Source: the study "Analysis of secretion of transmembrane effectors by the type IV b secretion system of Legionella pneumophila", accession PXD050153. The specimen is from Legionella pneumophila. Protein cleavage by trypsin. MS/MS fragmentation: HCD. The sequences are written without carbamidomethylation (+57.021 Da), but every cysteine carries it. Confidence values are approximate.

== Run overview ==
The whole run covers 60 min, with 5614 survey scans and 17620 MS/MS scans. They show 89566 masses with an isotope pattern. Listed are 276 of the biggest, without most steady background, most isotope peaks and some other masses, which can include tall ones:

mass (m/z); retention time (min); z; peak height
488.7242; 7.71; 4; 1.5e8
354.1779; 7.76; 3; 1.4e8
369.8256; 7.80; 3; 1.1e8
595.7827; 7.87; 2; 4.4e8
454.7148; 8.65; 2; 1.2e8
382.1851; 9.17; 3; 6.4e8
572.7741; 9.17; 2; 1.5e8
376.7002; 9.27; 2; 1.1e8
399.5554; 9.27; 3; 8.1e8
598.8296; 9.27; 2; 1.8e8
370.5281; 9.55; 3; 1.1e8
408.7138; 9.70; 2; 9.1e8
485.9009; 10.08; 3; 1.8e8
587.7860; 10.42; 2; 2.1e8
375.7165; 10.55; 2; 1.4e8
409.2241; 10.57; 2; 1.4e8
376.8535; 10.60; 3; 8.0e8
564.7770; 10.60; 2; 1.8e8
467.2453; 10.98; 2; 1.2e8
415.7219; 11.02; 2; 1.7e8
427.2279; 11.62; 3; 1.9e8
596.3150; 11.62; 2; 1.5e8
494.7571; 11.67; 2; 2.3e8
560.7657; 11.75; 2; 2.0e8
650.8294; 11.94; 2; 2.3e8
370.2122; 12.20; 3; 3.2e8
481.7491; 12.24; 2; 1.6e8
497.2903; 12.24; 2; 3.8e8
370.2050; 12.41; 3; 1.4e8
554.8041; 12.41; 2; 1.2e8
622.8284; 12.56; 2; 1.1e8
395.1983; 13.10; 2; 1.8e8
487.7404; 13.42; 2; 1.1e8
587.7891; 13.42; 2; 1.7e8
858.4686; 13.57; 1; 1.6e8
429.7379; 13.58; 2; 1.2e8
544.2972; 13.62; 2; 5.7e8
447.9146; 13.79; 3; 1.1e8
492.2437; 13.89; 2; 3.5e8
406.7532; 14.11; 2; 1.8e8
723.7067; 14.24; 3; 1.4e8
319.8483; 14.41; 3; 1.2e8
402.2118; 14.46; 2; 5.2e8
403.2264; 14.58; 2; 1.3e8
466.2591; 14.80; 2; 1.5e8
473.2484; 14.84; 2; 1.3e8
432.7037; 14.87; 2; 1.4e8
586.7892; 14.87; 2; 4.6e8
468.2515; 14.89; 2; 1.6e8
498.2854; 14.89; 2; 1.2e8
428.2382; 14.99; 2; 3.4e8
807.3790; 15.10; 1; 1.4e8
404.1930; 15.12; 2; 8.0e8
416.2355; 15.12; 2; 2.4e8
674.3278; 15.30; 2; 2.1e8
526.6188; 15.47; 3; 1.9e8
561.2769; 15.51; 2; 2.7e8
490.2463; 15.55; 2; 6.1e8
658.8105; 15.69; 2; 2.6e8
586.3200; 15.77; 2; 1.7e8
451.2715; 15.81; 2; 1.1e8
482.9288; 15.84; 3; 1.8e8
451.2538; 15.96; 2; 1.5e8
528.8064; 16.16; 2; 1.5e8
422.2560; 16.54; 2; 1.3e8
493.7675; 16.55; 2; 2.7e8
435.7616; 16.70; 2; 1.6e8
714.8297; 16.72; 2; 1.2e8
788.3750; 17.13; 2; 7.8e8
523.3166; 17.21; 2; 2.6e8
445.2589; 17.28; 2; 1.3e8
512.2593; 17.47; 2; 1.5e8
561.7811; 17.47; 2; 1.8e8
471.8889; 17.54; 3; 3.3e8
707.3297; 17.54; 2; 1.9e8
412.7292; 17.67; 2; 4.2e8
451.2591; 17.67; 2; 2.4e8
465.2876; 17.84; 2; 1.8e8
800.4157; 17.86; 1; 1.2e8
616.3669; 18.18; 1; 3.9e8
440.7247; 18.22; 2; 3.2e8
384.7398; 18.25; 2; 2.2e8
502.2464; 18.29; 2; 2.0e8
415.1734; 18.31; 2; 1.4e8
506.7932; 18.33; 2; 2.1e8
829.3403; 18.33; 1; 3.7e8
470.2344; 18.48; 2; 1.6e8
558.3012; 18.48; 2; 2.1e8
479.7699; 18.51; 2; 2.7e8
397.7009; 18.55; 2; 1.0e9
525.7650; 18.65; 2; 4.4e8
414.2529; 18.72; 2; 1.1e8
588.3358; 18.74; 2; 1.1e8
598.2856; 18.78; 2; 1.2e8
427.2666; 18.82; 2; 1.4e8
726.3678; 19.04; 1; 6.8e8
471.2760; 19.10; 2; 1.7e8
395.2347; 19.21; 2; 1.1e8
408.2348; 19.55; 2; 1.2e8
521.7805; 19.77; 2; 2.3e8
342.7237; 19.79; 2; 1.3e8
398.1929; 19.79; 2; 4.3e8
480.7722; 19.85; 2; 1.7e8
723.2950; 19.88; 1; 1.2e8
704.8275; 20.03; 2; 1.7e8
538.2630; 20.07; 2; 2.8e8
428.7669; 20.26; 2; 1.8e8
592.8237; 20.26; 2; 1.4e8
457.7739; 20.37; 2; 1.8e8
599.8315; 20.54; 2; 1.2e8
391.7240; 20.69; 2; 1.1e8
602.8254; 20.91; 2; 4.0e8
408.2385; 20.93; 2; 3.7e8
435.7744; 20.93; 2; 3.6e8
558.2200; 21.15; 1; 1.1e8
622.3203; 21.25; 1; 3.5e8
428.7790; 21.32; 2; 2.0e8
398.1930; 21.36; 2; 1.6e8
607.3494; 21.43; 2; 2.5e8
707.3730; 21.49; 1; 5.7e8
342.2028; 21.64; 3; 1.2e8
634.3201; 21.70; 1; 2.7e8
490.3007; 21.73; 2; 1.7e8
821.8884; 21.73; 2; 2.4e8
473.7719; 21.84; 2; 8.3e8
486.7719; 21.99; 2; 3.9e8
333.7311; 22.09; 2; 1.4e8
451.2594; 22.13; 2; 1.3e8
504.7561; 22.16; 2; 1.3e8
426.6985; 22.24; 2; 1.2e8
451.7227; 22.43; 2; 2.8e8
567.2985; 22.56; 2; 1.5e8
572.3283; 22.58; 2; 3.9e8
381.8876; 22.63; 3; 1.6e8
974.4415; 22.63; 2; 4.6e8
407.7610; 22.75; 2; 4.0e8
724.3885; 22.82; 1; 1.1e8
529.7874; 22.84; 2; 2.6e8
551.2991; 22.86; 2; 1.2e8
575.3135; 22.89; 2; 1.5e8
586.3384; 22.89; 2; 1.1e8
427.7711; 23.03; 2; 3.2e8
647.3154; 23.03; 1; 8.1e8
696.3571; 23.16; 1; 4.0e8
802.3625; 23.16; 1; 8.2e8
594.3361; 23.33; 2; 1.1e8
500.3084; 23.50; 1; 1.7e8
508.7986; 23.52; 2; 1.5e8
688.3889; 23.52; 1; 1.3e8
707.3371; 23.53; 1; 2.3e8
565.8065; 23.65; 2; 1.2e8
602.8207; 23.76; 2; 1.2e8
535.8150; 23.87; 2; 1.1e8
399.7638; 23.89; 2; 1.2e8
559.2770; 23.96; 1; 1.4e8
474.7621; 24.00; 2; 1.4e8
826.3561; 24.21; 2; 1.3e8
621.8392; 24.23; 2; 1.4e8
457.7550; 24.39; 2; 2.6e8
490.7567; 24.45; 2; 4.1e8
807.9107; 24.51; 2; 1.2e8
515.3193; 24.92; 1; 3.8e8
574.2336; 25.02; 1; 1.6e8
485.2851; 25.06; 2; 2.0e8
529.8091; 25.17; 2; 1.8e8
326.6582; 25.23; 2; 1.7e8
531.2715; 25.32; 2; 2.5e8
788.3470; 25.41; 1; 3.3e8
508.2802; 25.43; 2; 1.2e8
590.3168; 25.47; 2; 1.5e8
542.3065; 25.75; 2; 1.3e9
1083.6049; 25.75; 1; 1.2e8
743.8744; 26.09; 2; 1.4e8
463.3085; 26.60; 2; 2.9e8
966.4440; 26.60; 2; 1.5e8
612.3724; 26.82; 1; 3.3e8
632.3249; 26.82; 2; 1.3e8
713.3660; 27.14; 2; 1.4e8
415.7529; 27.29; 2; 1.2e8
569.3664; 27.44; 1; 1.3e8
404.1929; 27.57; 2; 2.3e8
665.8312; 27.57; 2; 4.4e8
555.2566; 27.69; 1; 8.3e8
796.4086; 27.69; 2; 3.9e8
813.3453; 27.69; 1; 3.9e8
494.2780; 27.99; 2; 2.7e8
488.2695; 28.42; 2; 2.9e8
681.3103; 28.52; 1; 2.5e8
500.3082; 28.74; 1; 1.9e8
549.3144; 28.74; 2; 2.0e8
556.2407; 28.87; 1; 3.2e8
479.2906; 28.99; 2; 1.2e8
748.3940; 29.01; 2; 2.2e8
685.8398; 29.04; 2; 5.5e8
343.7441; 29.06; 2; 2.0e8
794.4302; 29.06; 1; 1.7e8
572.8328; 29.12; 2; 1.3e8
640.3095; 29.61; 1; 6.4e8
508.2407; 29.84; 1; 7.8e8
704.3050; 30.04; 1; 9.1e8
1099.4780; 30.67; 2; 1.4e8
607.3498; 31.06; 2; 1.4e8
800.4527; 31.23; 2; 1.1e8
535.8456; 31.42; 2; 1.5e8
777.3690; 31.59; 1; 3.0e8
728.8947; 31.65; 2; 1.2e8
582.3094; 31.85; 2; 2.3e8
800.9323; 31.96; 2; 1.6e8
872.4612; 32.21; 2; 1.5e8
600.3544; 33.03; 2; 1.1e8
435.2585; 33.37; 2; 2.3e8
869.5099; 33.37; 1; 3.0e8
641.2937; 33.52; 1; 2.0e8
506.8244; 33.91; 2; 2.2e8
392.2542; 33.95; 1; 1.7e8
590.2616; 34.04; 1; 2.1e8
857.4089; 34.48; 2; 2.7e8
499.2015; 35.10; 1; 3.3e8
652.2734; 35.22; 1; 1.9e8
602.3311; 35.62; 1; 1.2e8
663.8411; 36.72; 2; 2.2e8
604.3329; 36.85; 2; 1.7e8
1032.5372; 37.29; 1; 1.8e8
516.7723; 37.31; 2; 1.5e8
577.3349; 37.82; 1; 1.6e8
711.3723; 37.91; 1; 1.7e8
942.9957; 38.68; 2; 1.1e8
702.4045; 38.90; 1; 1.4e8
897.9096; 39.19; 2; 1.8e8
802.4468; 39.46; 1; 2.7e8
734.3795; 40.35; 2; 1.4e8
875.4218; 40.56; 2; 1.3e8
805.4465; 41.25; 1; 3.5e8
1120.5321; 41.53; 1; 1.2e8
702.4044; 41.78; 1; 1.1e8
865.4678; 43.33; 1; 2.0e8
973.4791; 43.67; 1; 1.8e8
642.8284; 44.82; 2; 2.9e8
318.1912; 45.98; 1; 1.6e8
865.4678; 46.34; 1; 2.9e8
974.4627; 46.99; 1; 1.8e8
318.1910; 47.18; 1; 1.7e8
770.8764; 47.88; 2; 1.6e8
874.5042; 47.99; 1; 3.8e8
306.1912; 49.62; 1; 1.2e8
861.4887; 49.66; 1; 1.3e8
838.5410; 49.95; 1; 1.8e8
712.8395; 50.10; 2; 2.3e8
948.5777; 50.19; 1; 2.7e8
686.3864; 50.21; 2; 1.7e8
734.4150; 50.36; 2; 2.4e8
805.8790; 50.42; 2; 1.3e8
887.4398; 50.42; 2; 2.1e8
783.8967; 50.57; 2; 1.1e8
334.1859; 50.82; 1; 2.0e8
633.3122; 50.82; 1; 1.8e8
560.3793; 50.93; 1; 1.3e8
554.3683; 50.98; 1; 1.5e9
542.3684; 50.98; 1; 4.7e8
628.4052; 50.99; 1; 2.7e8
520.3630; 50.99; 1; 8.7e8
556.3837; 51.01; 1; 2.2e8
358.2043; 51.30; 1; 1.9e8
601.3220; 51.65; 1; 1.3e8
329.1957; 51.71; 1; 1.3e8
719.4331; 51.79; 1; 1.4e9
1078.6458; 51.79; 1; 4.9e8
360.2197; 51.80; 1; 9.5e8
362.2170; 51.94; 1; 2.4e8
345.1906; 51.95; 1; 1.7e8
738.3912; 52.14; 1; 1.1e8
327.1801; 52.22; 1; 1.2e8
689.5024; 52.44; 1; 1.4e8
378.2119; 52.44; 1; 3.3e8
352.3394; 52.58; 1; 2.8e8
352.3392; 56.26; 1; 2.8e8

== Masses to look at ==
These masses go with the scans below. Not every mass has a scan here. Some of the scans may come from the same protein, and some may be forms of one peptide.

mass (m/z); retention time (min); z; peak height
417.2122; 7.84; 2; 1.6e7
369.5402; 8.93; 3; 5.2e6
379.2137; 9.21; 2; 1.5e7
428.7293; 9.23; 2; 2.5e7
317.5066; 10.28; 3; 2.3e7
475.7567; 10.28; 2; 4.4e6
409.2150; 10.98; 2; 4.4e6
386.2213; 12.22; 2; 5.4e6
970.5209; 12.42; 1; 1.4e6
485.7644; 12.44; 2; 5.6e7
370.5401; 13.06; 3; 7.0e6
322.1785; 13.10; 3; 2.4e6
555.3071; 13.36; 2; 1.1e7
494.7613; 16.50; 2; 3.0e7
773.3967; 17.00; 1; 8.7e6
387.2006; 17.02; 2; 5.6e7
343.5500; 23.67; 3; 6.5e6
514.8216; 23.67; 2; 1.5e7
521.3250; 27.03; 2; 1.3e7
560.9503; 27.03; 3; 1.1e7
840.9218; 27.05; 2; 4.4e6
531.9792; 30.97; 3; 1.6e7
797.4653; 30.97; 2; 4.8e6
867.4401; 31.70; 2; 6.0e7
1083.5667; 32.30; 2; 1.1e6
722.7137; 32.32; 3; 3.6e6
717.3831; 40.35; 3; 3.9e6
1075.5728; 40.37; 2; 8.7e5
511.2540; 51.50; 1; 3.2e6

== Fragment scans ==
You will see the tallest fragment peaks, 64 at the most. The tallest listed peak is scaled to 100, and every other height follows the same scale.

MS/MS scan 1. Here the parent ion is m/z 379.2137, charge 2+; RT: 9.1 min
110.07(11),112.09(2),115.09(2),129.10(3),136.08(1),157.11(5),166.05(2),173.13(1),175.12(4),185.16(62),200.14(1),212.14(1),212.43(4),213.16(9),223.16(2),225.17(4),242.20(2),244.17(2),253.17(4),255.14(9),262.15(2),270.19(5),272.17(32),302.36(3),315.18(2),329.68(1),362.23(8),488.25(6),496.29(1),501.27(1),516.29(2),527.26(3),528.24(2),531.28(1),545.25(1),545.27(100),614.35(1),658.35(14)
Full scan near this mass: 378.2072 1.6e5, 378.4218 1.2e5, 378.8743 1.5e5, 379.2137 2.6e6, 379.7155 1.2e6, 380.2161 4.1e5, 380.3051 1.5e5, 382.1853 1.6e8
ID: VIGSEPR (99%)
Fragment assignments: y1 at 175.12, y2 at 272.17, y4 at 488.25, y5 at 545.27, y6 at 658.35, y6(2+) at 329.68, b2 at 213.16, y1-H2O at 157.11, y2-NH3 at 255.14, y5-H2O at 527.26, y5-NH3 at 528.24, a2 at 185.16, imm(R-NH3) at 112.09

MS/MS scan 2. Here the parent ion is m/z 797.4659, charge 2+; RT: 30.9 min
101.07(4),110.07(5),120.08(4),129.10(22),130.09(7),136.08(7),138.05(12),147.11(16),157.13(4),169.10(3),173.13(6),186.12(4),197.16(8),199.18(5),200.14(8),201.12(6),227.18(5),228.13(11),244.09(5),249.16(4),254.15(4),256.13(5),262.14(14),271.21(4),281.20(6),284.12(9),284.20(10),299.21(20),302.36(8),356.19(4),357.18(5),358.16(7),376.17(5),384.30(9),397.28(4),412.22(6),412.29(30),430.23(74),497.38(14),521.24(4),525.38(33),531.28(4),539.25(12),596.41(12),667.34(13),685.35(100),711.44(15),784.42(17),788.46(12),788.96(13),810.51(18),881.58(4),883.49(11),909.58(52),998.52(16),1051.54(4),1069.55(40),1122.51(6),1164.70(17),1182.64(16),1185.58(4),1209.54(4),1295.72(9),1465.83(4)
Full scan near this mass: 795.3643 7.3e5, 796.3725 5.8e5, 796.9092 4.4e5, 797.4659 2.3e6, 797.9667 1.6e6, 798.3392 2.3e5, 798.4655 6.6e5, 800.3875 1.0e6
ID: KGILIADVVPGTPADK (99%)
Fragment assignments: y1 at 147.11, y2 at 262.14, y4 at 430.23, y5 at 531.28, y7 at 685.35, y8 at 784.42, y9 at 883.49, y10 at 998.52, y11 at 1069.55, y12 at 1182.64, y13 at 1295.72, y15 at 1465.83, b2 at 186.12, b3 at 299.21, b4 at 412.29, b5 at 525.38, b6 at 596.41, b7 at 711.44, b8 at 810.51, b9 at 909.58, b12 at 1164.70, y1-H2O at 129.10, y1-NH3 at 130.09, y4-H2O at 412.22, y7-H2O at 667.34, y11-H2O at 1051.54, b2-NH3 at 169.10, b3-H2O at 281.20, a3 at 271.21, a4 at 384.30, a5 at 497.38, a9 at 881.58, parent-H2O(2+) at 788.46, int. IL-CO at 199.18, int. IL at 227.18, int. VPG at 254.15, int. PGT at 256.13, int. PAD at 284.12, int. GIL at 284.20, int. GILI at 397.28, int. PGTPAD at 539.25, parent-H2O(2+) M+1 at 788.96

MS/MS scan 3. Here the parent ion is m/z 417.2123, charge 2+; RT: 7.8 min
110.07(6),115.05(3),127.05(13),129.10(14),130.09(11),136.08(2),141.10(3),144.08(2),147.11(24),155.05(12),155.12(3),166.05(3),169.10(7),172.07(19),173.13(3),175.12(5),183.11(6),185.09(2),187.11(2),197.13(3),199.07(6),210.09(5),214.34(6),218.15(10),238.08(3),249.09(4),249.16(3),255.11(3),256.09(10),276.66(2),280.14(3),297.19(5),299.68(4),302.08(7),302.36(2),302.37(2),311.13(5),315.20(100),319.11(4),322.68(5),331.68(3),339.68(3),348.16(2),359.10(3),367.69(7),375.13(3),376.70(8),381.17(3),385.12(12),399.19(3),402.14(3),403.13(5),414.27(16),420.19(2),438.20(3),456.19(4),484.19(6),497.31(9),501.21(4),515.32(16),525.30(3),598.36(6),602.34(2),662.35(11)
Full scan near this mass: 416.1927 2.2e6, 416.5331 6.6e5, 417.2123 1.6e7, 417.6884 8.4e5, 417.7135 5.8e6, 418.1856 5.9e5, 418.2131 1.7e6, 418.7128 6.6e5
ID: GNM[Oxidation]TVPAK (99%)
Fragment assignments: y1 at 147.11, y2 at 218.15, y3 at 315.20, y4 at 414.27, y5 at 515.32, y6 at 662.35, y6(2+) at 331.68, b2 at 172.07, b3 at 319.11, y1-H2O at 129.10, y1-NH3 at 130.09, y3-H2O at 297.19, y5-H2O at 497.31, y5-H2O(2+) at 249.16, y6-CH4SO at 598.36, y6-CH4SO(2+) at 299.68, y6-H2O(2+) at 322.68, b2-NH3 at 155.05, b3-CH4SO at 255.11, b3-NH3 at 302.08, b4-H2O at 402.14, b4-NH3 at 403.13, b5-H2O at 501.21, a2 at 144.08, int. PA-CO at 141.10, int. PA at 169.10, int. VP at 197.13, int. M[Oxidation]T at 249.09, int. M[Oxidation]TV at 348.16

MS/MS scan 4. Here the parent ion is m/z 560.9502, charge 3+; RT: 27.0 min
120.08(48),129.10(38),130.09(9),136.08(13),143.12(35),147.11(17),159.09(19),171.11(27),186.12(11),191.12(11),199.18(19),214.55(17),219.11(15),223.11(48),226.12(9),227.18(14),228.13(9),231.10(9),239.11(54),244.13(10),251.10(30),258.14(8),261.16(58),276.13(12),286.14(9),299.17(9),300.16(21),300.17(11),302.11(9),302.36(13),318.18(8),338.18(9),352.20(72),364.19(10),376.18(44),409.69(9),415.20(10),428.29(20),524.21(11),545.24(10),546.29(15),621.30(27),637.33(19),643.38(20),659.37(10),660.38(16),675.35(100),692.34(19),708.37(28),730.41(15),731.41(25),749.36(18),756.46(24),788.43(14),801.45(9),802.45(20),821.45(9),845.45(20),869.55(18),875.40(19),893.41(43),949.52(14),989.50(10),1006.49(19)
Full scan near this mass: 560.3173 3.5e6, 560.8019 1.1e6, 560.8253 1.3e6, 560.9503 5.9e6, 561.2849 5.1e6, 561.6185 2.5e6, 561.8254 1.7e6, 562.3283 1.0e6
ID: THIPDGAGSGIIWDNK (99%)
Fragment assignments: y1 at 147.11, y2 at 261.16, y3 at 376.18, y5 at 675.35, y5(2+) at 338.18, y6 at 788.43, y7 at 845.45, y9 at 989.50, b2 at 239.11, b3 at 352.20, b6 at 621.30, b7 at 692.34, b8 at 749.36, b10 at 893.41, b11 at 1006.49, y1-H2O at 129.10, y1-NH3 at 130.09, y2-NH3 at 244.13, y4-NH3 at 545.24, b9-H2O(2+) at 409.69, b10-H2O at 875.40, int. GI-CO at 143.12, int. GI at 171.11, int. II-CO at 199.18, int. II at 227.18, int. SGI at 258.14, int. IW at 300.17, int. WD at 302.11, int. IWD at 415.20, imm(W) at 159.09

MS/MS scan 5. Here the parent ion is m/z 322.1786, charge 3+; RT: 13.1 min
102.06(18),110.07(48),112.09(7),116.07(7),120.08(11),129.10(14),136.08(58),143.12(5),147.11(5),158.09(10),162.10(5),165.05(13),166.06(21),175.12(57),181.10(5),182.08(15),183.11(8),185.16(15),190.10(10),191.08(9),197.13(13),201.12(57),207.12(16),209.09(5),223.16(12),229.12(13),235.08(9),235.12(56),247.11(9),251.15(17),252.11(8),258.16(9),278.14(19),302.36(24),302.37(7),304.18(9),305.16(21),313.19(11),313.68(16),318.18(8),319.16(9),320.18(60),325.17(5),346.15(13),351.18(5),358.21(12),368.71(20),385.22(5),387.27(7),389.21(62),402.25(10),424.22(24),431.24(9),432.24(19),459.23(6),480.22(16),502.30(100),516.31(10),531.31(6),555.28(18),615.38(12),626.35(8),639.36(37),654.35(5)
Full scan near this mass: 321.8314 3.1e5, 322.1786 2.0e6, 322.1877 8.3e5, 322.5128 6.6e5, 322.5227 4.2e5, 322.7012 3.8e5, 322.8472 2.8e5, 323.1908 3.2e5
ID: VEPHLAE[Methyl]R (90%)
Fragment assignments: y1 at 175.12, y2 at 318.18, y3 at 389.21, y4 at 502.30, y5 at 639.36, y5(2+) at 320.18, y6(2+) at 368.71, b2 at 229.12, y1-NH3 at 158.09, y7-H2O(2+) at 424.22, a2 at 201.12, int. PH-CO at 207.12, int. HL-CO at 223.16, int. PH at 235.12, int. HL at 251.15, imm(E) at 102.06, imm(H) at 110.07, imm(R-NH3) at 112.09

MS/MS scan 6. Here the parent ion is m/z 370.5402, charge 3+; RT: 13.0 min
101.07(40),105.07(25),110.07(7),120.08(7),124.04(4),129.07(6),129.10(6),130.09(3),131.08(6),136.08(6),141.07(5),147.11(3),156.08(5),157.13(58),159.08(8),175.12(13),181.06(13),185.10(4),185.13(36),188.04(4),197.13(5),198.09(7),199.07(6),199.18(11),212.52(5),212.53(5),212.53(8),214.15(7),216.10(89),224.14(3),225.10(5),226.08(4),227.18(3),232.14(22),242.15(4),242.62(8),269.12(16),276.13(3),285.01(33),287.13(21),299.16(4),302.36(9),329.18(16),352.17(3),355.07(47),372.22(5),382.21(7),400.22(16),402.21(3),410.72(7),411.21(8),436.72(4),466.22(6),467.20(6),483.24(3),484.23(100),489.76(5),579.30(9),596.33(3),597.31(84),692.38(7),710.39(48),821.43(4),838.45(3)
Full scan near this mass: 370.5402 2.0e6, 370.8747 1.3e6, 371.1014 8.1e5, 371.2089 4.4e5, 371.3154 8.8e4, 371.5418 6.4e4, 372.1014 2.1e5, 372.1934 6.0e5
ID: IASQIIN[Deamidated]HGR (99%)
Fragment assignments: y1 at 175.12, y2 at 232.14, y3(2+) at 185.10, y4 at 484.23, y4(2+) at 242.62, y5 at 597.31, y5(2+) at 299.16, y6 at 710.39, y7 at 838.45, b2 at 185.13, b4 at 400.22, y3-NH3 at 352.17, y4-H2O at 466.22, y4-NH3 at 467.20, y7-NH3 at 821.43, y7-NH3(2+) at 411.21, y9-H2O(2+) at 489.76, b4-H2O at 382.21, a2 at 157.13, a4 at 372.22, int. AS-CO at 131.08, int. AS-H2O at 141.07, int. AS at 159.08, int. SQ-H2O at 198.09, int. II-CO at 199.18, int. QI-CO at 214.15, int. SQ at 216.10, int. II at 227.18, int. QI at 242.15, int. ASQ-H2O at 269.12, int. ASQ at 287.13, int. SQI at 329.18, imm(Q) at 101.07, imm(H) at 110.07

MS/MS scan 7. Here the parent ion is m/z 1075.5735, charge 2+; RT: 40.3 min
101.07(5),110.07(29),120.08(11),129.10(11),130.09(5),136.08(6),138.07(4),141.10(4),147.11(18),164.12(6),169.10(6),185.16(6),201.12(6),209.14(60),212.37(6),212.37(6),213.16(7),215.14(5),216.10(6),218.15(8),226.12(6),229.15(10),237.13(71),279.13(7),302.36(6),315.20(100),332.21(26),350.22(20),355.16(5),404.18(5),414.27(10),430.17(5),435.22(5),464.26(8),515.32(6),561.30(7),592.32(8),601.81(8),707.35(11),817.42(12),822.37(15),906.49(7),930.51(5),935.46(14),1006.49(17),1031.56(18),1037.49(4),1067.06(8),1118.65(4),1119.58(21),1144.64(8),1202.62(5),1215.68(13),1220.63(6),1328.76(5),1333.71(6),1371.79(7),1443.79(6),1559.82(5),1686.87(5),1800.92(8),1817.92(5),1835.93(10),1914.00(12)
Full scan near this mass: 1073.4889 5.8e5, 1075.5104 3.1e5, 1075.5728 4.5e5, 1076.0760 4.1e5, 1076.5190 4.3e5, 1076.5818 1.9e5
Against scan 3, this peptide measures about 1316.72 Da heavier. Shared peaks include scan 3's y1, y2, y3, y4 and y5.
ID: HVINGADDIAITLGNMTVPAK (99%)
Fragment assignments: y1 at 147.11, y2 at 218.15, y3 at 315.20, y4 at 414.27, y5 at 515.32, y8 at 817.42, y9 at 930.51, y10 at 1031.56, y11 at 1144.64, y12 at 1215.68, y13 at 1328.76, y14 at 1443.79, y17 at 1686.87, y18 at 1800.92, y19 at 1914.00, b2 at 237.13, b3 at 350.22, b4 at 464.26, b6 at 592.32, b7 at 707.35, b8 at 822.37, b9 at 935.46, b10 at 1006.49, b11 at 1119.58, b12 at 1220.63, b13 at 1333.71, b18 at 1835.93, y1-H2O at 129.10, y1-NH3 at 130.09, y2-NH3 at 201.12, b3-H2O at 332.21, b12-H2O at 1202.62, b12-H2O(2+) at 601.81, b18-H2O at 1817.92, a2 at 209.14, parent-NH3(2+) at 1067.06, int. PA-CO at 141.10, int. PA at 169.10, int. VI-CO at 185.16, int. VI at 213.16, int. IT at 215.14, imm(H) at 110.07

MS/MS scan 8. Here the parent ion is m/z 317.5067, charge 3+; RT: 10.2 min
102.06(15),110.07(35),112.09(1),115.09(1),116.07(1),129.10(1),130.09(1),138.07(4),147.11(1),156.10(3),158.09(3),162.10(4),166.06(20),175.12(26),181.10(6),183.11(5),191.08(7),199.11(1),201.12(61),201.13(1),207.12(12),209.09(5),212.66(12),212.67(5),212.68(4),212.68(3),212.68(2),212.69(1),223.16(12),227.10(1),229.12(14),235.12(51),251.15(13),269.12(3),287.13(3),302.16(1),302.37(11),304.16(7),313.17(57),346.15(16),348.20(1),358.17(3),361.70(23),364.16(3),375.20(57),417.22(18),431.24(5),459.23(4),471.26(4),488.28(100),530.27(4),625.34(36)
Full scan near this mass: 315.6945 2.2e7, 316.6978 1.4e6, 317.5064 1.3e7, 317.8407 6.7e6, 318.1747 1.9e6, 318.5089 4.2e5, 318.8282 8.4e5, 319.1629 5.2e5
Compared with scan 5, the neutral mass is about 14.02 Da lighter. Shared peaks include scan 5's b2 and y1. Shifted by that mass, divided by the ion's charge: that scan's y2 to 304.16, y3 to 375.20, y4 to 488.28, y5 to 625.34, y5(2+) to 313.17.
ID: VEPHLAER (99%)
Fragment assignments: y1 at 175.12, y2 at 304.16, y3 at 375.20, y4 at 488.28, y5 at 625.34, y5(2+) at 313.17, y6(2+) at 361.70, b2 at 229.12, y1-NH3 at 158.09, y2-NH3 at 287.13, y3-NH3 at 358.17, y4-NH3 at 471.26, y7-H2O(2+) at 417.22, a2 at 201.12, int. EP-CO at 199.11, int. PH-CO at 207.12, int. EP-H2O at 209.09, int. HL-CO at 223.16, int. EP at 227.10, int. PH at 235.12, int. HL at 251.15, int. EPH-H2O at 346.15, int. PHL at 348.20, int. EPH at 364.16, imm(E) at 102.06, imm(H) at 110.07, imm(R-NH3) at 112.09

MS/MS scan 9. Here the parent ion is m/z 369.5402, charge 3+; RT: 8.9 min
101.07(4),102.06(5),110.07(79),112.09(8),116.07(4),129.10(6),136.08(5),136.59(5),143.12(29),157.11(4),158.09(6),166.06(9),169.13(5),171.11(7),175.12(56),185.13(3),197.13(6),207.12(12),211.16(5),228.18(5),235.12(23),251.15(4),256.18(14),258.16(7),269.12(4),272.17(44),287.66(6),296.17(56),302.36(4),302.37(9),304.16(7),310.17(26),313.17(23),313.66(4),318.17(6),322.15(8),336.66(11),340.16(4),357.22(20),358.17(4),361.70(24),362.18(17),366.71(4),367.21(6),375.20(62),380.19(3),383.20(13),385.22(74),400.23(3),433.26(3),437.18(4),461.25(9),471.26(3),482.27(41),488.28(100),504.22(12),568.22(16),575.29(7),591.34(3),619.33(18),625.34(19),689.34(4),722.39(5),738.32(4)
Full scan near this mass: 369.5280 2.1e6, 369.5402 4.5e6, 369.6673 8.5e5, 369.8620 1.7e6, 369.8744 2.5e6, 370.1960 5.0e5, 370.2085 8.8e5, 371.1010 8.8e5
Compared with scan 8, the neutral mass is about 156.10 Da heavier. The peaks in common include that scan's y1, y2, y3, y4, y5, y5(2+) and y6(2+). Moved by the same mass: that scan's b2 to 385.22 (b3 here).
ID: RVEPHLAER (99%)
Fragment assignments: y1 at 175.12, y2 at 304.16, y3 at 375.20, y4 at 488.28, y5 at 625.34, y5(2+) at 313.17, y6 at 722.39, y6(2+) at 361.70, b2 at 256.18, b3 at 385.22, b4 at 482.27, b5 at 619.33, b5(2+) at 310.17, b6(2+) at 366.71, y1-H2O at 157.11, y1-NH3 at 158.09, y3-NH3 at 358.17, y4-NH3 at 471.26, b3-H2O at 367.21, a2 at 228.18, a3 at 357.22, a5 at 591.34, int. LA at 185.13, int. PH-CO at 207.12, int. PH at 235.12, int. HL at 251.15, imm(E) at 102.06, imm(H) at 110.07, imm(R-NH3) at 112.09

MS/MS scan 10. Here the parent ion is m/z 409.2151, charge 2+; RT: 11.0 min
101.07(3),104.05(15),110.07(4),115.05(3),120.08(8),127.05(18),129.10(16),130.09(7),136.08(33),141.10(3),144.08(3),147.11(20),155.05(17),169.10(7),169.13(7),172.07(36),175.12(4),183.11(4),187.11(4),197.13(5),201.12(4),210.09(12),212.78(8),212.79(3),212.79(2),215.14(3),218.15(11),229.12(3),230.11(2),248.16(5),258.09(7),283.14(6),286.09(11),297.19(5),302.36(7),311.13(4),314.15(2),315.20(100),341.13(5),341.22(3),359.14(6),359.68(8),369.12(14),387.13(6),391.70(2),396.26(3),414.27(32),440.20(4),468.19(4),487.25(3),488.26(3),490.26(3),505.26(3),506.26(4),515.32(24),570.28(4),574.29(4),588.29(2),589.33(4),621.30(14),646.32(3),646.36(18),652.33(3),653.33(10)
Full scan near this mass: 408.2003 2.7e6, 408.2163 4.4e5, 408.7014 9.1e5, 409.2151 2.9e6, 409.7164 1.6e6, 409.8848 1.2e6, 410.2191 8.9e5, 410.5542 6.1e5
Relative to scan 3, the neutral mass is about 15.99 Da lighter. Recurring here: that scan's b2, y1, y2, y3, y4 and y5. Moved by the same mass: that scan's y6 to 646.36.
ID: GNMTVPAK (99%)
Fragment assignments: y1 at 147.11, y2 at 218.15, y3 at 315.20, y4 at 414.27, y5 at 515.32, y6 at 646.36, b2 at 172.07, y1-H2O at 129.10, y1-NH3 at 130.09, y2-NH3 at 201.12, y3-H2O at 297.19, y4-H2O at 396.26, b2-NH3 at 155.05, b3-NH3 at 286.09, b4-NH3 at 387.13, a2 at 144.08, int. PA-CO at 141.10, int. PA at 169.10, int. VP-CO at 169.13, int. VP at 197.13, imm(M) at 104.05

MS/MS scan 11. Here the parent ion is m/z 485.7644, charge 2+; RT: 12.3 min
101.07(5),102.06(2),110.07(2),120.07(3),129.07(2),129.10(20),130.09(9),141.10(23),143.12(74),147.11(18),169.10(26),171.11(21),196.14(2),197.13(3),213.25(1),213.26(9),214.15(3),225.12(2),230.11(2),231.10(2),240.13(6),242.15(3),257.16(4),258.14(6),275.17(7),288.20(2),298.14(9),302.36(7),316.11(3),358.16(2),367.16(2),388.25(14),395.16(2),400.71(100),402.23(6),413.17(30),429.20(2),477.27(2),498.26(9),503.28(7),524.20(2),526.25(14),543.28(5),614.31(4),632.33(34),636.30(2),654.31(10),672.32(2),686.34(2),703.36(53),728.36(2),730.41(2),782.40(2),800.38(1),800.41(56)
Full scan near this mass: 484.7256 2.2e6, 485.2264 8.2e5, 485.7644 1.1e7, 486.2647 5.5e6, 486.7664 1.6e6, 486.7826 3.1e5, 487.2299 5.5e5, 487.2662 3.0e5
ID: AVPAEDIQK (99%)
Fragment assignments: y1 at 147.11, y2 at 275.17, y3 at 388.25, y4 at 503.28, y5 at 632.33, y6 at 703.36, y7 at 800.41, y7(2+) at 400.71, b2 at 171.11, y1-H2O at 129.10, y1-NH3 at 130.09, y2-H2O at 257.16, y2-NH3 at 258.14, y5-H2O at 614.31, y6-NH3 at 686.34, y7-H2O at 782.40, a2 at 143.12, int. PA-CO at 141.10, int. PA at 169.10, int. VP at 197.13, int. IQ-CO at 214.15, int. IQ at 242.15, int. PAE at 298.14, int. AED at 316.11, int. EDI at 358.16, int. PAED at 413.17, int. AEDI at 429.20, int. PAEDI at 526.25, int. PAEDIQ at 654.31, imm(Q) at 101.07, imm(E) at 102.06

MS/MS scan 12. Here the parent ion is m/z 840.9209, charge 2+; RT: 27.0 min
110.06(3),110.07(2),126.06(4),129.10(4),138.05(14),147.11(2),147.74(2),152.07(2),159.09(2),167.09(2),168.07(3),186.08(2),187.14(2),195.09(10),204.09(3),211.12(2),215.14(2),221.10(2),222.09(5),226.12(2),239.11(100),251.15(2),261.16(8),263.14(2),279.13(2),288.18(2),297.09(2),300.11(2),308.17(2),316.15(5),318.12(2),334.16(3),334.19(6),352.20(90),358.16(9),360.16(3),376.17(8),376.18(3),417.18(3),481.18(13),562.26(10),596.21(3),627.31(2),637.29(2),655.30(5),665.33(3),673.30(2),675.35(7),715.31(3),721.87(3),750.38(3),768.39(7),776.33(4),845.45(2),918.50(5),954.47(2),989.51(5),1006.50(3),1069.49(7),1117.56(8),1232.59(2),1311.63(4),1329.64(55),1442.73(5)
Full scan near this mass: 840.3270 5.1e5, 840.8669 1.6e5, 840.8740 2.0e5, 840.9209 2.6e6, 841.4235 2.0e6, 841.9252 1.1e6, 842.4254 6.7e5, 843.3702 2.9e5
Same neutral mass as scan 4, at another charge and at about the same time. Shared peaks include that scan's b3, b11, y1, y2, y3, y5, y7 and y9.
ID: THIPDGAGSGIIWDNK (99%)
Fragment assignments: y1 at 147.11, y2 at 261.16, y3 at 376.18, y4 at 562.26, y5 at 675.35, y7 at 845.45, y9 at 989.51, y11 at 1117.56, y12 at 1232.59, y13 at 1329.64, y13(2+) at 665.33, y14 at 1442.73, y14(2+) at 721.87, b2 at 239.11, b3 at 352.20, b11 at 1006.50, y1-H2O at 129.10, y13-H2O at 1311.63, b2-H2O at 221.10, b3-H2O at 334.19, a2 at 211.12, int. HI at 251.15, imm(H) at 110.07, imm(W) at 159.09

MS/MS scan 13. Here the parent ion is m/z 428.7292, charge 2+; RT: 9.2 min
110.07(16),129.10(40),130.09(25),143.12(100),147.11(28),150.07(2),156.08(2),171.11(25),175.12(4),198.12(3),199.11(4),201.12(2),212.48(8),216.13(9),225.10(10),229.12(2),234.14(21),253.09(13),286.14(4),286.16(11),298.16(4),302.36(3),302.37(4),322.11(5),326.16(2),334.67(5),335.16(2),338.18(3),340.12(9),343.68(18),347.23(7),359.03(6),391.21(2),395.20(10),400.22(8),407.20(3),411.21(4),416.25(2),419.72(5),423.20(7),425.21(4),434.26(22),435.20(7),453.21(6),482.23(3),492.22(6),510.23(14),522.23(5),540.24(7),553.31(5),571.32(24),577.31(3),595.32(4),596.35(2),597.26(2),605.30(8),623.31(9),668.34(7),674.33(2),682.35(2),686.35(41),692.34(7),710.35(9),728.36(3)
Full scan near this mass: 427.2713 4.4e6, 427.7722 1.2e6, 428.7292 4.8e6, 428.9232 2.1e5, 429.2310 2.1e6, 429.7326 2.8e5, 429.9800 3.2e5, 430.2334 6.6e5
ID: GLDHSLSK (99%)
Fragment assignments: y1 at 147.11, y2 at 234.14, y3 at 347.23, y4 at 434.26, y5 at 571.32, y5(2+) at 286.16, y6 at 686.35, y6(2+) at 343.68, y7(2+) at 400.22, b2 at 171.11, b3 at 286.14, b4 at 423.20, b5 at 510.23, b6 at 623.31, b7 at 710.35, y1-H2O at 129.10, y1-NH3 at 130.09, y2-H2O at 216.13, y4-H2O at 416.25, y5-H2O at 553.31, y6-H2O at 668.34, y6-H2O(2+) at 334.67, y6-NH3(2+) at 335.16, y7-H2O(2+) at 391.21, b5-H2O at 492.22, b6-H2O at 605.30, b7-H2O at 692.34, a2 at 143.12, a4 at 395.20, a5 at 482.23, a6 at 595.32, a7 at 682.35, parent-H2O(2+) at 419.72, int. SL at 201.12, int. HS at 225.10, int. LD at 229.12, int. DH at 253.09, int. DHS-H2O at 322.11, int. HSL at 338.18, int. DHS at 340.12, int. HSLS at 425.21, int. LDHS at 453.21, imm(H) at 110.07

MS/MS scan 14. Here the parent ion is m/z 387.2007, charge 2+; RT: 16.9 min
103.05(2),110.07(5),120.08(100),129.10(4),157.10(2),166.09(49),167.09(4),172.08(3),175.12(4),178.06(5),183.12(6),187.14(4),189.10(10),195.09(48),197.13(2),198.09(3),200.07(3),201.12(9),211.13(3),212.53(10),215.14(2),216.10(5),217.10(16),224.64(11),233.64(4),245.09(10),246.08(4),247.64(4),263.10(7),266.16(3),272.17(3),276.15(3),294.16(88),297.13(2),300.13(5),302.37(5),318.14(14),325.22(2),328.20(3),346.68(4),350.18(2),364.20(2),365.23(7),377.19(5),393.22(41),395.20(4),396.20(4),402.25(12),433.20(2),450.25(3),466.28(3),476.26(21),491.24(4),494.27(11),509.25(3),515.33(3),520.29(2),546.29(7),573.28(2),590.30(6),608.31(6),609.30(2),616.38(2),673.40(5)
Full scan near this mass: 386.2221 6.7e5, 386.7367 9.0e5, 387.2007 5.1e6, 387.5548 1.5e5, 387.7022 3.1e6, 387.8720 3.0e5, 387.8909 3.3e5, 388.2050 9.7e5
ID: GHVVTNF (95%)
Fragment assignments: y1 at 166.09, b2 at 195.09, b3 at 294.16, b4 at 393.22, b5 at 494.27, b5(2+) at 247.64, b6 at 608.31, y2-NH3 at 263.10, b3-H2O at 276.15, b5-H2O at 476.26, b6-H2O at 590.30, a2 at 167.09, a3 at 266.16, a4 at 365.23, a5 at 466.28, int. TN-H2O at 198.09, int. VT at 201.12, int. TN at 216.10, imm(H) at 110.07, imm(F) at 120.08

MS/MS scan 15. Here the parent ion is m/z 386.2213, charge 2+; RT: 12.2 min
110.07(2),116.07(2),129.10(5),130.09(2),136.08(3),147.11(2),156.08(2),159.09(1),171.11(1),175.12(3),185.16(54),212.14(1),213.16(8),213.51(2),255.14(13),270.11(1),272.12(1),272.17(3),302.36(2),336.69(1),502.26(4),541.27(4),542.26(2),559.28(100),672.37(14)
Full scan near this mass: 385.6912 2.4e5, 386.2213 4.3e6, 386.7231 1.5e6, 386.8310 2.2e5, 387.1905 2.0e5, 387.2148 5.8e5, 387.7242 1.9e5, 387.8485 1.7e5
Compared with scan 1, the neutral mass is about 14.02 Da heavier. The peaks in common include that scan's b2, y1 and y2. Moved by the same mass, divided by the ion's charge: scan 1's y4 to 502.26, y5 to 559.28, y6 to 672.37, y6(2+) to 336.69.
ID: VIGSE[Methyl]PR (90%)
Fragment assignments: y1 at 175.12, y2 at 272.17, y4 at 502.26, y5 at 559.28, y6 at 672.37, y6(2+) at 336.69, b2 at 213.16, y2-NH3 at 255.14, y5-H2O at 541.27, y5-NH3 at 542.26, a2 at 185.16, int. IG at 171.11

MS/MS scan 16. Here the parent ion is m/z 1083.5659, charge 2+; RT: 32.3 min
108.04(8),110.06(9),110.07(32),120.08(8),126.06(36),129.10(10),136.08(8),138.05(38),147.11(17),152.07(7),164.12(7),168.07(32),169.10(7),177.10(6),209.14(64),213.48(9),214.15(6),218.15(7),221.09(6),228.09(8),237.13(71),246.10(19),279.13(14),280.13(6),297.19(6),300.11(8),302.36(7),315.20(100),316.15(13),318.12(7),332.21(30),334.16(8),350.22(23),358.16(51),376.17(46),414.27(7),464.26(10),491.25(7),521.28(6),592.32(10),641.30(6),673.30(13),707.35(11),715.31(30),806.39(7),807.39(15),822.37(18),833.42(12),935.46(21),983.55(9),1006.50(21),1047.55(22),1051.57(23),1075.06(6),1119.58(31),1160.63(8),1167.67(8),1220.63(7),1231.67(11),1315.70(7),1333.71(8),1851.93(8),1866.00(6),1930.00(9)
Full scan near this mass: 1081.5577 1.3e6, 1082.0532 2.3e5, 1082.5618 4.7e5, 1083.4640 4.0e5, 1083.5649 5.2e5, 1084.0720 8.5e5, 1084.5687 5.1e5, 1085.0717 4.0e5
Compared with scan 7, this peptide measures about 15.98 Da heavier. The peaks in common include scan 7's b10, b11, b12, b13, y1, y2, y3 and y4. Moved by the same mass: scan 7's b18 to 1851.93, y8 to 833.42, y10 to 1047.55, y11 to 1160.63, y12 to 1231.67.
ID: HVINGADDIAITLGNM[Oxidation]TVPAK (99%)
Fragment assignments: y1 at 147.11, y2 at 218.15, y3 at 315.20, y4 at 414.27, y8 at 833.42, y10 at 1047.55, y11 at 1160.63, y12 at 1231.67, y19 at 1930.00, b2 at 237.13, b3 at 350.22, b4 at 464.26, b5 at 521.28, b6 at 592.32, b7 at 707.35, b8 at 822.37, b9 at 935.46, b10 at 1006.50, b11 at 1119.58, b12 at 1220.63, b13 at 1333.71, b18 at 1851.93, y1-H2O at 129.10, y3-H2O at 297.19, y10-CH4SO at 983.55, y12-CH4SO at 1167.67, y19-CH4SO at 1866.00, b3-H2O at 332.21, b13-H2O at 1315.70, a2 at 209.14, parent-CH4SO(2+) at 1051.57, parent-NH3(2+) at 1075.06, int. PA at 169.10, imm(H) at 110.07

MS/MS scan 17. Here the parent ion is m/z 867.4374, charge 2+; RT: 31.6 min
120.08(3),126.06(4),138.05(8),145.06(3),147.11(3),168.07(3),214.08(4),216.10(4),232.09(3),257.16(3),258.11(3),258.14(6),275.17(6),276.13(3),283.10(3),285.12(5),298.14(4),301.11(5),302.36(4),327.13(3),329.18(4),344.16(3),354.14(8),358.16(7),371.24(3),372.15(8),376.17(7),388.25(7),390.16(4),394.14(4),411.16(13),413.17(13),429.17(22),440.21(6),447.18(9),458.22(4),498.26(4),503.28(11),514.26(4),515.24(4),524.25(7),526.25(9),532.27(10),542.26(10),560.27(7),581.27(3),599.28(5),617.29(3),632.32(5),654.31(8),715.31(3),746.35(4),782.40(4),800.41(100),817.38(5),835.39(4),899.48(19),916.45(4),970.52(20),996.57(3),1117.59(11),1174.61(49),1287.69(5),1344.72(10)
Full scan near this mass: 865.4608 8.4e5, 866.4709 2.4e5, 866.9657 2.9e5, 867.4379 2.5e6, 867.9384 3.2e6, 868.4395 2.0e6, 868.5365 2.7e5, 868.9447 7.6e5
Against scan 11, this peptide measures about 763.35 Da heavier. The peaks in common include that scan's y1, y2, y3, y4, y5 and y7.
ID: SGSSAGIGFAVPAEDIQK (99%)
Fragment assignments: y1 at 147.11, y2 at 275.17, y3 at 388.25, y4 at 503.28, y5 at 632.32, y7 at 800.41, y8 at 899.48, y9 at 970.52, y10 at 1117.59, y11 at 1174.61, y12 at 1287.69, y13 at 1344.72, b2 at 145.06, b3 at 232.09, b5 at 390.16, b6 at 447.18, b7 at 560.27, b8 at 617.29, b10 at 835.39, y2-H2O at 257.16, y2-NH3 at 258.14, y7-H2O at 782.40, b3-H2O at 214.08, b4-H2O at 301.11, b5-H2O at 372.15, b6-H2O at 429.17, b7-H2O at 542.26, b8-H2O at 599.28, b9-H2O at 746.35, b10-H2O at 817.38, b11-H2O at 916.45, a7 at 532.27, int. SAG at 216.10, int. GFA at 276.13, int. PAE at 298.14, int. SAGI at 329.18, int. EDI at 358.16, int. PAED at 413.17, int. PAEDI at 526.25, int. PAEDIQ at 654.31, imm(F) at 120.08

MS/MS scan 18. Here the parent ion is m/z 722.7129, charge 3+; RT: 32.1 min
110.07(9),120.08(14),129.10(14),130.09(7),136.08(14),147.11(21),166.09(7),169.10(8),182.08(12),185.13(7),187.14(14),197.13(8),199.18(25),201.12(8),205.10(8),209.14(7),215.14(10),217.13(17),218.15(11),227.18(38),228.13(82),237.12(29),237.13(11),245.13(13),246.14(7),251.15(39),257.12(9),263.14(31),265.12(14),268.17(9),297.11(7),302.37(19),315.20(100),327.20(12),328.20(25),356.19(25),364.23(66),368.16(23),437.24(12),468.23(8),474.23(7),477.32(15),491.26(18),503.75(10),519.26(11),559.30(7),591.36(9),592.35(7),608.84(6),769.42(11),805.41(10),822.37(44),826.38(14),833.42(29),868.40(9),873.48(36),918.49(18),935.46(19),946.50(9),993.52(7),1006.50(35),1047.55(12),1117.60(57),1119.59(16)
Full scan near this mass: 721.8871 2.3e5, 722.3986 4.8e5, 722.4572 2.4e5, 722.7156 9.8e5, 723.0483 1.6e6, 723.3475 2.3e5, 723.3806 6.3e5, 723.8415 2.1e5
The same neutral mass as scan 16, in a different charge state and at about the same time. Recurring here: scan 16's b9, b10, b11, y1, y2, y3, y8 and y10.
ID: HVINGADDIAITLGNM[Oxidation]TVPAK (99%)
Fragment assignments: y1 at 147.11, y2 at 218.15, y3 at 315.20, y8 at 833.42, y9 at 946.50, y10 at 1047.55, b2 at 237.13, b8 at 822.37, b9 at 935.46, b9(2+) at 468.23, b10 at 1006.50, b10(2+) at 503.75, b11 at 1119.59, y1-H2O at 129.10, y1-NH3 at 130.09, y2-NH3 at 201.12, y8-CH4SO at 769.42, a2 at 209.14, int. VPA at 268.17, int. VIN at 327.20, int. INGA at 356.19, imm(H) at 110.07

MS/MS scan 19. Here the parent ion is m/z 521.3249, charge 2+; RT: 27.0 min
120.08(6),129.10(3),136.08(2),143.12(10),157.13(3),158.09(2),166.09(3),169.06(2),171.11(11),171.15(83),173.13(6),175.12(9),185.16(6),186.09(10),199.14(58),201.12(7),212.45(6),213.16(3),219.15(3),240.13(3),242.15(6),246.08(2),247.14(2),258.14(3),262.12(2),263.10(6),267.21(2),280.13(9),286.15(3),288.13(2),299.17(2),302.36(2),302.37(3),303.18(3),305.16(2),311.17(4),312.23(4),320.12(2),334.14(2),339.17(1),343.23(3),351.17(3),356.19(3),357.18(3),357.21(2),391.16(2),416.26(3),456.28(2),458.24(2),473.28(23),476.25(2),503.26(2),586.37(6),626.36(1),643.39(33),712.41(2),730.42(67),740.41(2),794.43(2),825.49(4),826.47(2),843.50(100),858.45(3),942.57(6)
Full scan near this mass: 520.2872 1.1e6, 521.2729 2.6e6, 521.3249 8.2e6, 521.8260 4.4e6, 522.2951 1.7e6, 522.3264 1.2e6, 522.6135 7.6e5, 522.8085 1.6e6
ID: VVLSGIGIQR (99%)
Fragment assignments: y1 at 175.12, y2 at 303.18, y3 at 416.26, y4 at 473.28, y5 at 586.37, y6 at 643.39, y7 at 730.42, y8 at 843.50, y9 at 942.57, b2 at 199.14, b3 at 312.23, b5 at 456.28, y1-NH3 at 158.09, y2-NH3 at 286.15, y6-NH3 at 626.36, y7-H2O at 712.41, y8-H2O at 825.49, y8-NH3 at 826.47, a2 at 171.15, int. GI-CO at 143.12, int. GI at 171.11, int. LS-CO at 173.13, int. VL-CO at 185.16, int. LS at 201.12, int. VL at 213.16, int. LSG-H2O at 240.13, int. IQ at 242.15, int. LSG at 258.14, int. GIQ at 299.17, int. VLSG at 357.21

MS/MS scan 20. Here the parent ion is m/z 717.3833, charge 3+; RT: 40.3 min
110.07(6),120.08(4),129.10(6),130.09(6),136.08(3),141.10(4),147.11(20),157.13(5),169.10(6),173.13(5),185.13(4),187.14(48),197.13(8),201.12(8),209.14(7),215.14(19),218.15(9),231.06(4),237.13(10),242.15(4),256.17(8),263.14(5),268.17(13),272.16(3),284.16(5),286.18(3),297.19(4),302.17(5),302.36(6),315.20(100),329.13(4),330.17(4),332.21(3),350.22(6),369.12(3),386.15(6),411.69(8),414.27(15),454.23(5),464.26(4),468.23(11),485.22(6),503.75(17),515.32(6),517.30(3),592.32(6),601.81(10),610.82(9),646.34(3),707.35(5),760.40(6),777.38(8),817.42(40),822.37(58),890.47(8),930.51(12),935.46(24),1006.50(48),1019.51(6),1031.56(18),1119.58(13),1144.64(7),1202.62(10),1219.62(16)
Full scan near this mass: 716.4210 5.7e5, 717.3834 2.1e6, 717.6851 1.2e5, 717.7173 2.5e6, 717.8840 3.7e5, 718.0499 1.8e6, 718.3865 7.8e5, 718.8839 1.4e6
Same neutral mass as scan 7, in a different charge state and at about the same time. The peaks in common include that scan's y2, y3, y4, y5, y8, y9, y10 and y11.
ID: HVINGADDIAITLGNMTVPAK (99%)
Fragment assignments: y1 at 147.11, y2 at 218.15, y3 at 315.20, y4 at 414.27, y5 at 515.32, y7 at 760.40, y8 at 817.42, y9 at 930.51, y10 at 1031.56, y11 at 1144.64, b2 at 237.13, b3 at 350.22, b4 at 464.26, b6 at 592.32, b7 at 707.35, b8 at 822.37, b8(2+) at 411.69, b9 at 935.46, b9(2+) at 468.23, b10 at 1006.50, b10(2+) at 503.75, b11 at 1119.58, b12(2+) at 610.82, y1-H2O at 129.10, y1-NH3 at 130.09, y2-NH3 at 201.12, y3-H2O at 297.19, b3-H2O at 332.21, b12-H2O at 1202.62, b12-H2O(2+) at 601.81, a2 at 209.14, int. PA-CO at 141.10, int. IA-CO at 157.13, int. PA at 169.10, int. IA at 185.13, int. IT-CO at 187.14, int. VP at 197.13, int. IT at 215.14, int. DD at 231.06, int. VPA at 268.17, int. TLG at 272.16, int. AIT at 286.18, imm(H) at 110.07

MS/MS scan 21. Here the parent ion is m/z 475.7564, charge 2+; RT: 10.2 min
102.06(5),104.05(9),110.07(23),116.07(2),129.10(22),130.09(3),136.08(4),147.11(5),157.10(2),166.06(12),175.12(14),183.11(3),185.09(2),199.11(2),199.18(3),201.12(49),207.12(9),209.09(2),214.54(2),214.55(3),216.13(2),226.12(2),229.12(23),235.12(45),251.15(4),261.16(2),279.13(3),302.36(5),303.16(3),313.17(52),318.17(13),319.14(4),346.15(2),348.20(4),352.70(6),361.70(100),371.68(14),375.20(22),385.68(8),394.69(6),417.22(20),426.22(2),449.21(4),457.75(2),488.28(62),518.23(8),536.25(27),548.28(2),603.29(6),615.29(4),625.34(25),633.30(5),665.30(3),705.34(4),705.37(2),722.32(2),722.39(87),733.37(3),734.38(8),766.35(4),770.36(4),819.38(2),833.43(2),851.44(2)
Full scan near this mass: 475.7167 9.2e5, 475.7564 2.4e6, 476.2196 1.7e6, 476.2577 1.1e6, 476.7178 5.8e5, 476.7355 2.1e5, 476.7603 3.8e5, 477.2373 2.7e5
The same neutral mass as scan 8, at another charge and at about the same time. The peaks in common include that scan's b2, y1, y3, y4, y5, y5(2+) and y6(2+).
ID: VEPHLAER (99%)
Fragment assignments: y1 at 175.12, y3 at 375.20, y4 at 488.28, y5 at 625.34, y5(2+) at 313.17, y6 at 722.39, y6(2+) at 361.70, y7 at 851.44, y7(2+) at 426.22, b2 at 229.12, y6-NH3 at 705.37, y6-H2O(2+) at 352.70, y7-H2O at 833.43, y7-H2O(2+) at 417.22, a2 at 201.12, int. PH-CO at 207.12, int. PH at 235.12, int. HL at 251.15, int. PHL at 348.20, int. PHLAE at 548.28, imm(E) at 102.06, imm(H) at 110.07

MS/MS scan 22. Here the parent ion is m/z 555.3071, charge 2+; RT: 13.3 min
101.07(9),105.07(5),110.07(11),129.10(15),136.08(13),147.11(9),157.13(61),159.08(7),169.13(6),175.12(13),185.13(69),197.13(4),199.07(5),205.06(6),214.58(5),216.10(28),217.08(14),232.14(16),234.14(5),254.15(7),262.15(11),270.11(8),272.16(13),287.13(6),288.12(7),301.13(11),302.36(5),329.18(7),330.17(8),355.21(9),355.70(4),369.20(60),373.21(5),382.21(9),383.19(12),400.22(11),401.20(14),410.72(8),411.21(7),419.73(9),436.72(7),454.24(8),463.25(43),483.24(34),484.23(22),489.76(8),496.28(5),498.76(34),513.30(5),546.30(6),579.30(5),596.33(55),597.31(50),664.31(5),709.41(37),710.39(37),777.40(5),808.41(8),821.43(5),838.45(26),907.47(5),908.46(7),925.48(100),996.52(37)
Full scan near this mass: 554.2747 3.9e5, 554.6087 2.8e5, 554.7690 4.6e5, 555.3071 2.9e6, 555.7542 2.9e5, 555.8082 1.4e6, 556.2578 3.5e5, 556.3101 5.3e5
The same neutral mass as scan 6, at another charge and at about the same time. The peaks in common include that scan's b2, b4, y1, y2, y4, y5, y6 and y7.
ID: IASQIIN[Deamidated]HGR (90%) or IASQ[Deamidated]IINHGR (5%)
Positional isomers that this scan does not fully resolve.
Fragment assignments for the leading candidate: y1 at 175.12, y2 at 232.14, y3 at 369.20, y4 at 484.23, y5 at 597.31, y6 at 710.39, y6(2+) at 355.70, y7 at 838.45, y7(2+) at 419.73, y8 at 925.48, y8(2+) at 463.25, y9 at 996.52, y9(2+) at 498.76, b2 at 185.13, b3 at 272.16, b4 at 400.22, b5 at 513.30, y7-NH3 at 821.43, y7-NH3(2+) at 411.21, y8-H2O at 907.47, y8-NH3 at 908.46, y8-H2O(2+) at 454.24, y9-H2O(2+) at 489.76, b3-H2O at 254.15, b4-H2O at 382.21, b4-NH3 at 383.19, b5-NH3 at 496.28, a2 at 157.13, parent-H2O(2+) at 546.30, int. AS at 159.08, int. SQ at 216.10, int. ASQ at 287.13, int. SQI at 329.18, imm(Q) at 101.07, imm(H) at 110.07

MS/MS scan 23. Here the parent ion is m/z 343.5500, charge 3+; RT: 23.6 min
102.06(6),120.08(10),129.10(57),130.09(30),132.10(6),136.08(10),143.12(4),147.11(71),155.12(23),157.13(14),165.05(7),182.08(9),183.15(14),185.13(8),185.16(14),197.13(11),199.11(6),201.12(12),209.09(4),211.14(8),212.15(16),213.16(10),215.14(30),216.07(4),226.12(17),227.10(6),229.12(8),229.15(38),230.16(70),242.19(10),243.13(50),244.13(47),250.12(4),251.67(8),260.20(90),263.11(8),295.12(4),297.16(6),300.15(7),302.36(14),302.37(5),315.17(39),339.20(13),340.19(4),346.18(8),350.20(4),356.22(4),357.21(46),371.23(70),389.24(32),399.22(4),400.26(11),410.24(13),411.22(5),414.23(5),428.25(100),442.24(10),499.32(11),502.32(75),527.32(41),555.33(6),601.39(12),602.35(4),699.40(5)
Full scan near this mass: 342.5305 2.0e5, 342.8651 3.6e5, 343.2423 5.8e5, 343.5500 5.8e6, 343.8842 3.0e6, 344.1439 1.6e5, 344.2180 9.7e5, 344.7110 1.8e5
ID: KDIAVLEIK (99%)
Fragment assignments: y1 at 147.11, y2 at 260.20, y3 at 389.24, y4 at 502.32, y4(2+) at 251.67, y5 at 601.39, b2 at 244.13, b3 at 357.21, b4 at 428.25, b5 at 527.32, y1-H2O at 129.10, y1-NH3 at 130.09, y2-H2O at 242.19, y3-H2O at 371.23, b2-H2O at 226.12, b2-NH3 at 227.10, b3-H2O at 339.20, b3-NH3 at 340.19, b4-H2O at 410.24, b4-NH3 at 411.22, a4 at 400.26, a5 at 499.32, int. IA-CO at 157.13, int. IA at 185.13, int. VL-CO at 185.16, int. DI-CO at 201.12, int. VL at 213.16, int. LE-CO at 215.14, int. DI at 229.12, int. LE at 243.13, int. DIA at 300.15, int. LEI at 356.22, int. DIAV at 399.22, imm(E) at 102.06

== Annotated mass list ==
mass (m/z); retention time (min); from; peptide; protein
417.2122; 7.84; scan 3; GNM[Oxidation]TVPAK; Trypsin-like peptidase domain-containing protein (A0A2S8CCL6)
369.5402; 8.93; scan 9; RVEPHLAER; Trypsin-like peptidase domain-containing protein (A0A2S8CCL6)
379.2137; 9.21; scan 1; VIGSEPR; Trypsin-like peptidase domain-containing protein (A0A2S8CCL6)
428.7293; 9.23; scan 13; GLDHSLSK; Trypsin-like peptidase domain-containing protein (A0A2S8CCL6)
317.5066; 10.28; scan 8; VEPHLAER; Trypsin-like peptidase domain-containing protein (A0A2S8CCL6)
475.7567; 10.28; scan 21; VEPHLAER; Trypsin-like peptidase domain-containing protein (A0A2S8CCL6)
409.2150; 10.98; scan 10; GNMTVPAK; Trypsin-like peptidase domain-containing protein (A0A2S8CCL6)
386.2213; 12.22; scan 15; VIGSE[Methyl]PR; Trypsin-like peptidase domain-containing protein (A0A2S8CCL6)
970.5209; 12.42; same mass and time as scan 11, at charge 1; AVPAEDIQK; Trypsin-like peptidase domain-containing protein (A0A2S8CCL6)
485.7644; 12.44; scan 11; AVPAEDIQK; Trypsin-like peptidase domain-containing protein (A0A2S8CCL6)
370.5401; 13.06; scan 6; IASQIIN[Deamidated]HGR; Trypsin-like peptidase domain-containing protein (A0A2S8CCL6)
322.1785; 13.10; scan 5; VEPHLAE[Methyl]R; Trypsin-like peptidase domain-containing protein (A0A2S8CCL6)
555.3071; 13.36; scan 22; IASQIIN[Deamidated]HGR (site uncertain); Trypsin-like peptidase domain-containing protein (A0A2S8CCL6)
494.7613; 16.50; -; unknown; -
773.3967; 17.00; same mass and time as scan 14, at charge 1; GHVVTNF; Trypsin-like peptidase domain-containing protein (A0A2S8CCL6)
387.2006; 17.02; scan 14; GHVVTNF; Trypsin-like peptidase domain-containing protein (A0A2S8CCL6)
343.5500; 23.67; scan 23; KDIAVLEIK; Trypsin-like peptidase domain-containing protein (A0A2S8CCL6)
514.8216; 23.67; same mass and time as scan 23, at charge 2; KDIAVLEIK; Trypsin-like peptidase domain-containing protein (A0A2S8CCL6)
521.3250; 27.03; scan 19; VVLSGIGIQR; Trypsin-like peptidase domain-containing protein (A0A2S8CCL6)
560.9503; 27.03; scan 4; THIPDGAGSGIIWDNK; Trypsin-like peptidase domain-containing protein (A0A2S8CCL6)
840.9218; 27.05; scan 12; THIPDGAGSGIIWDNK; Trypsin-like peptidase domain-containing protein (A0A2S8CCL6)
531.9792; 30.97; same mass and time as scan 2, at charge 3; KGILIADVVPGTPADK; Trypsin-like peptidase domain-containing protein (A0A2S8CCL6)
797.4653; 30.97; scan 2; KGILIADVVPGTPADK; Trypsin-like peptidase domain-containing protein (A0A2S8CCL6)
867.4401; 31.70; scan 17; SGSSAGIGFAVPAEDIQK; Trypsin-like peptidase domain-containing protein (A0A2S8CCL6)
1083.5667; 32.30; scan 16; HVINGADDIAITLGNM[Oxidation]TVPAK; Trypsin-like peptidase domain-containing protein (A0A2S8CCL6)
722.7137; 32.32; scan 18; HVINGADDIAITLGNM[Oxidation]TVPAK; Trypsin-like peptidase domain-containing protein (A0A2S8CCL6)
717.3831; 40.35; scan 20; HVINGADDIAITLGNMTVPAK; Trypsin-like peptidase domain-containing protein (A0A2S8CCL6)
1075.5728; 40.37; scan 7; HVINGADDIAITLGNMTVPAK; Trypsin-like peptidase domain-containing protein (A0A2S8CCL6)
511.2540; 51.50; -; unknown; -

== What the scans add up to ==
- Scans 1, 2, 3, 4, 5, 6, 7, 8, 9, 10, 11, 12, 13, 14, 15, 16, 17, 18, 19, 20, 21, 22 and 23: 14 peptides of Trypsin-like peptidase domain-containing protein (JBK99_10065, A0A2S8CCL6). These scans cover residues 71-130, 166-173, 228-273 and 278-293 of its 363 residues.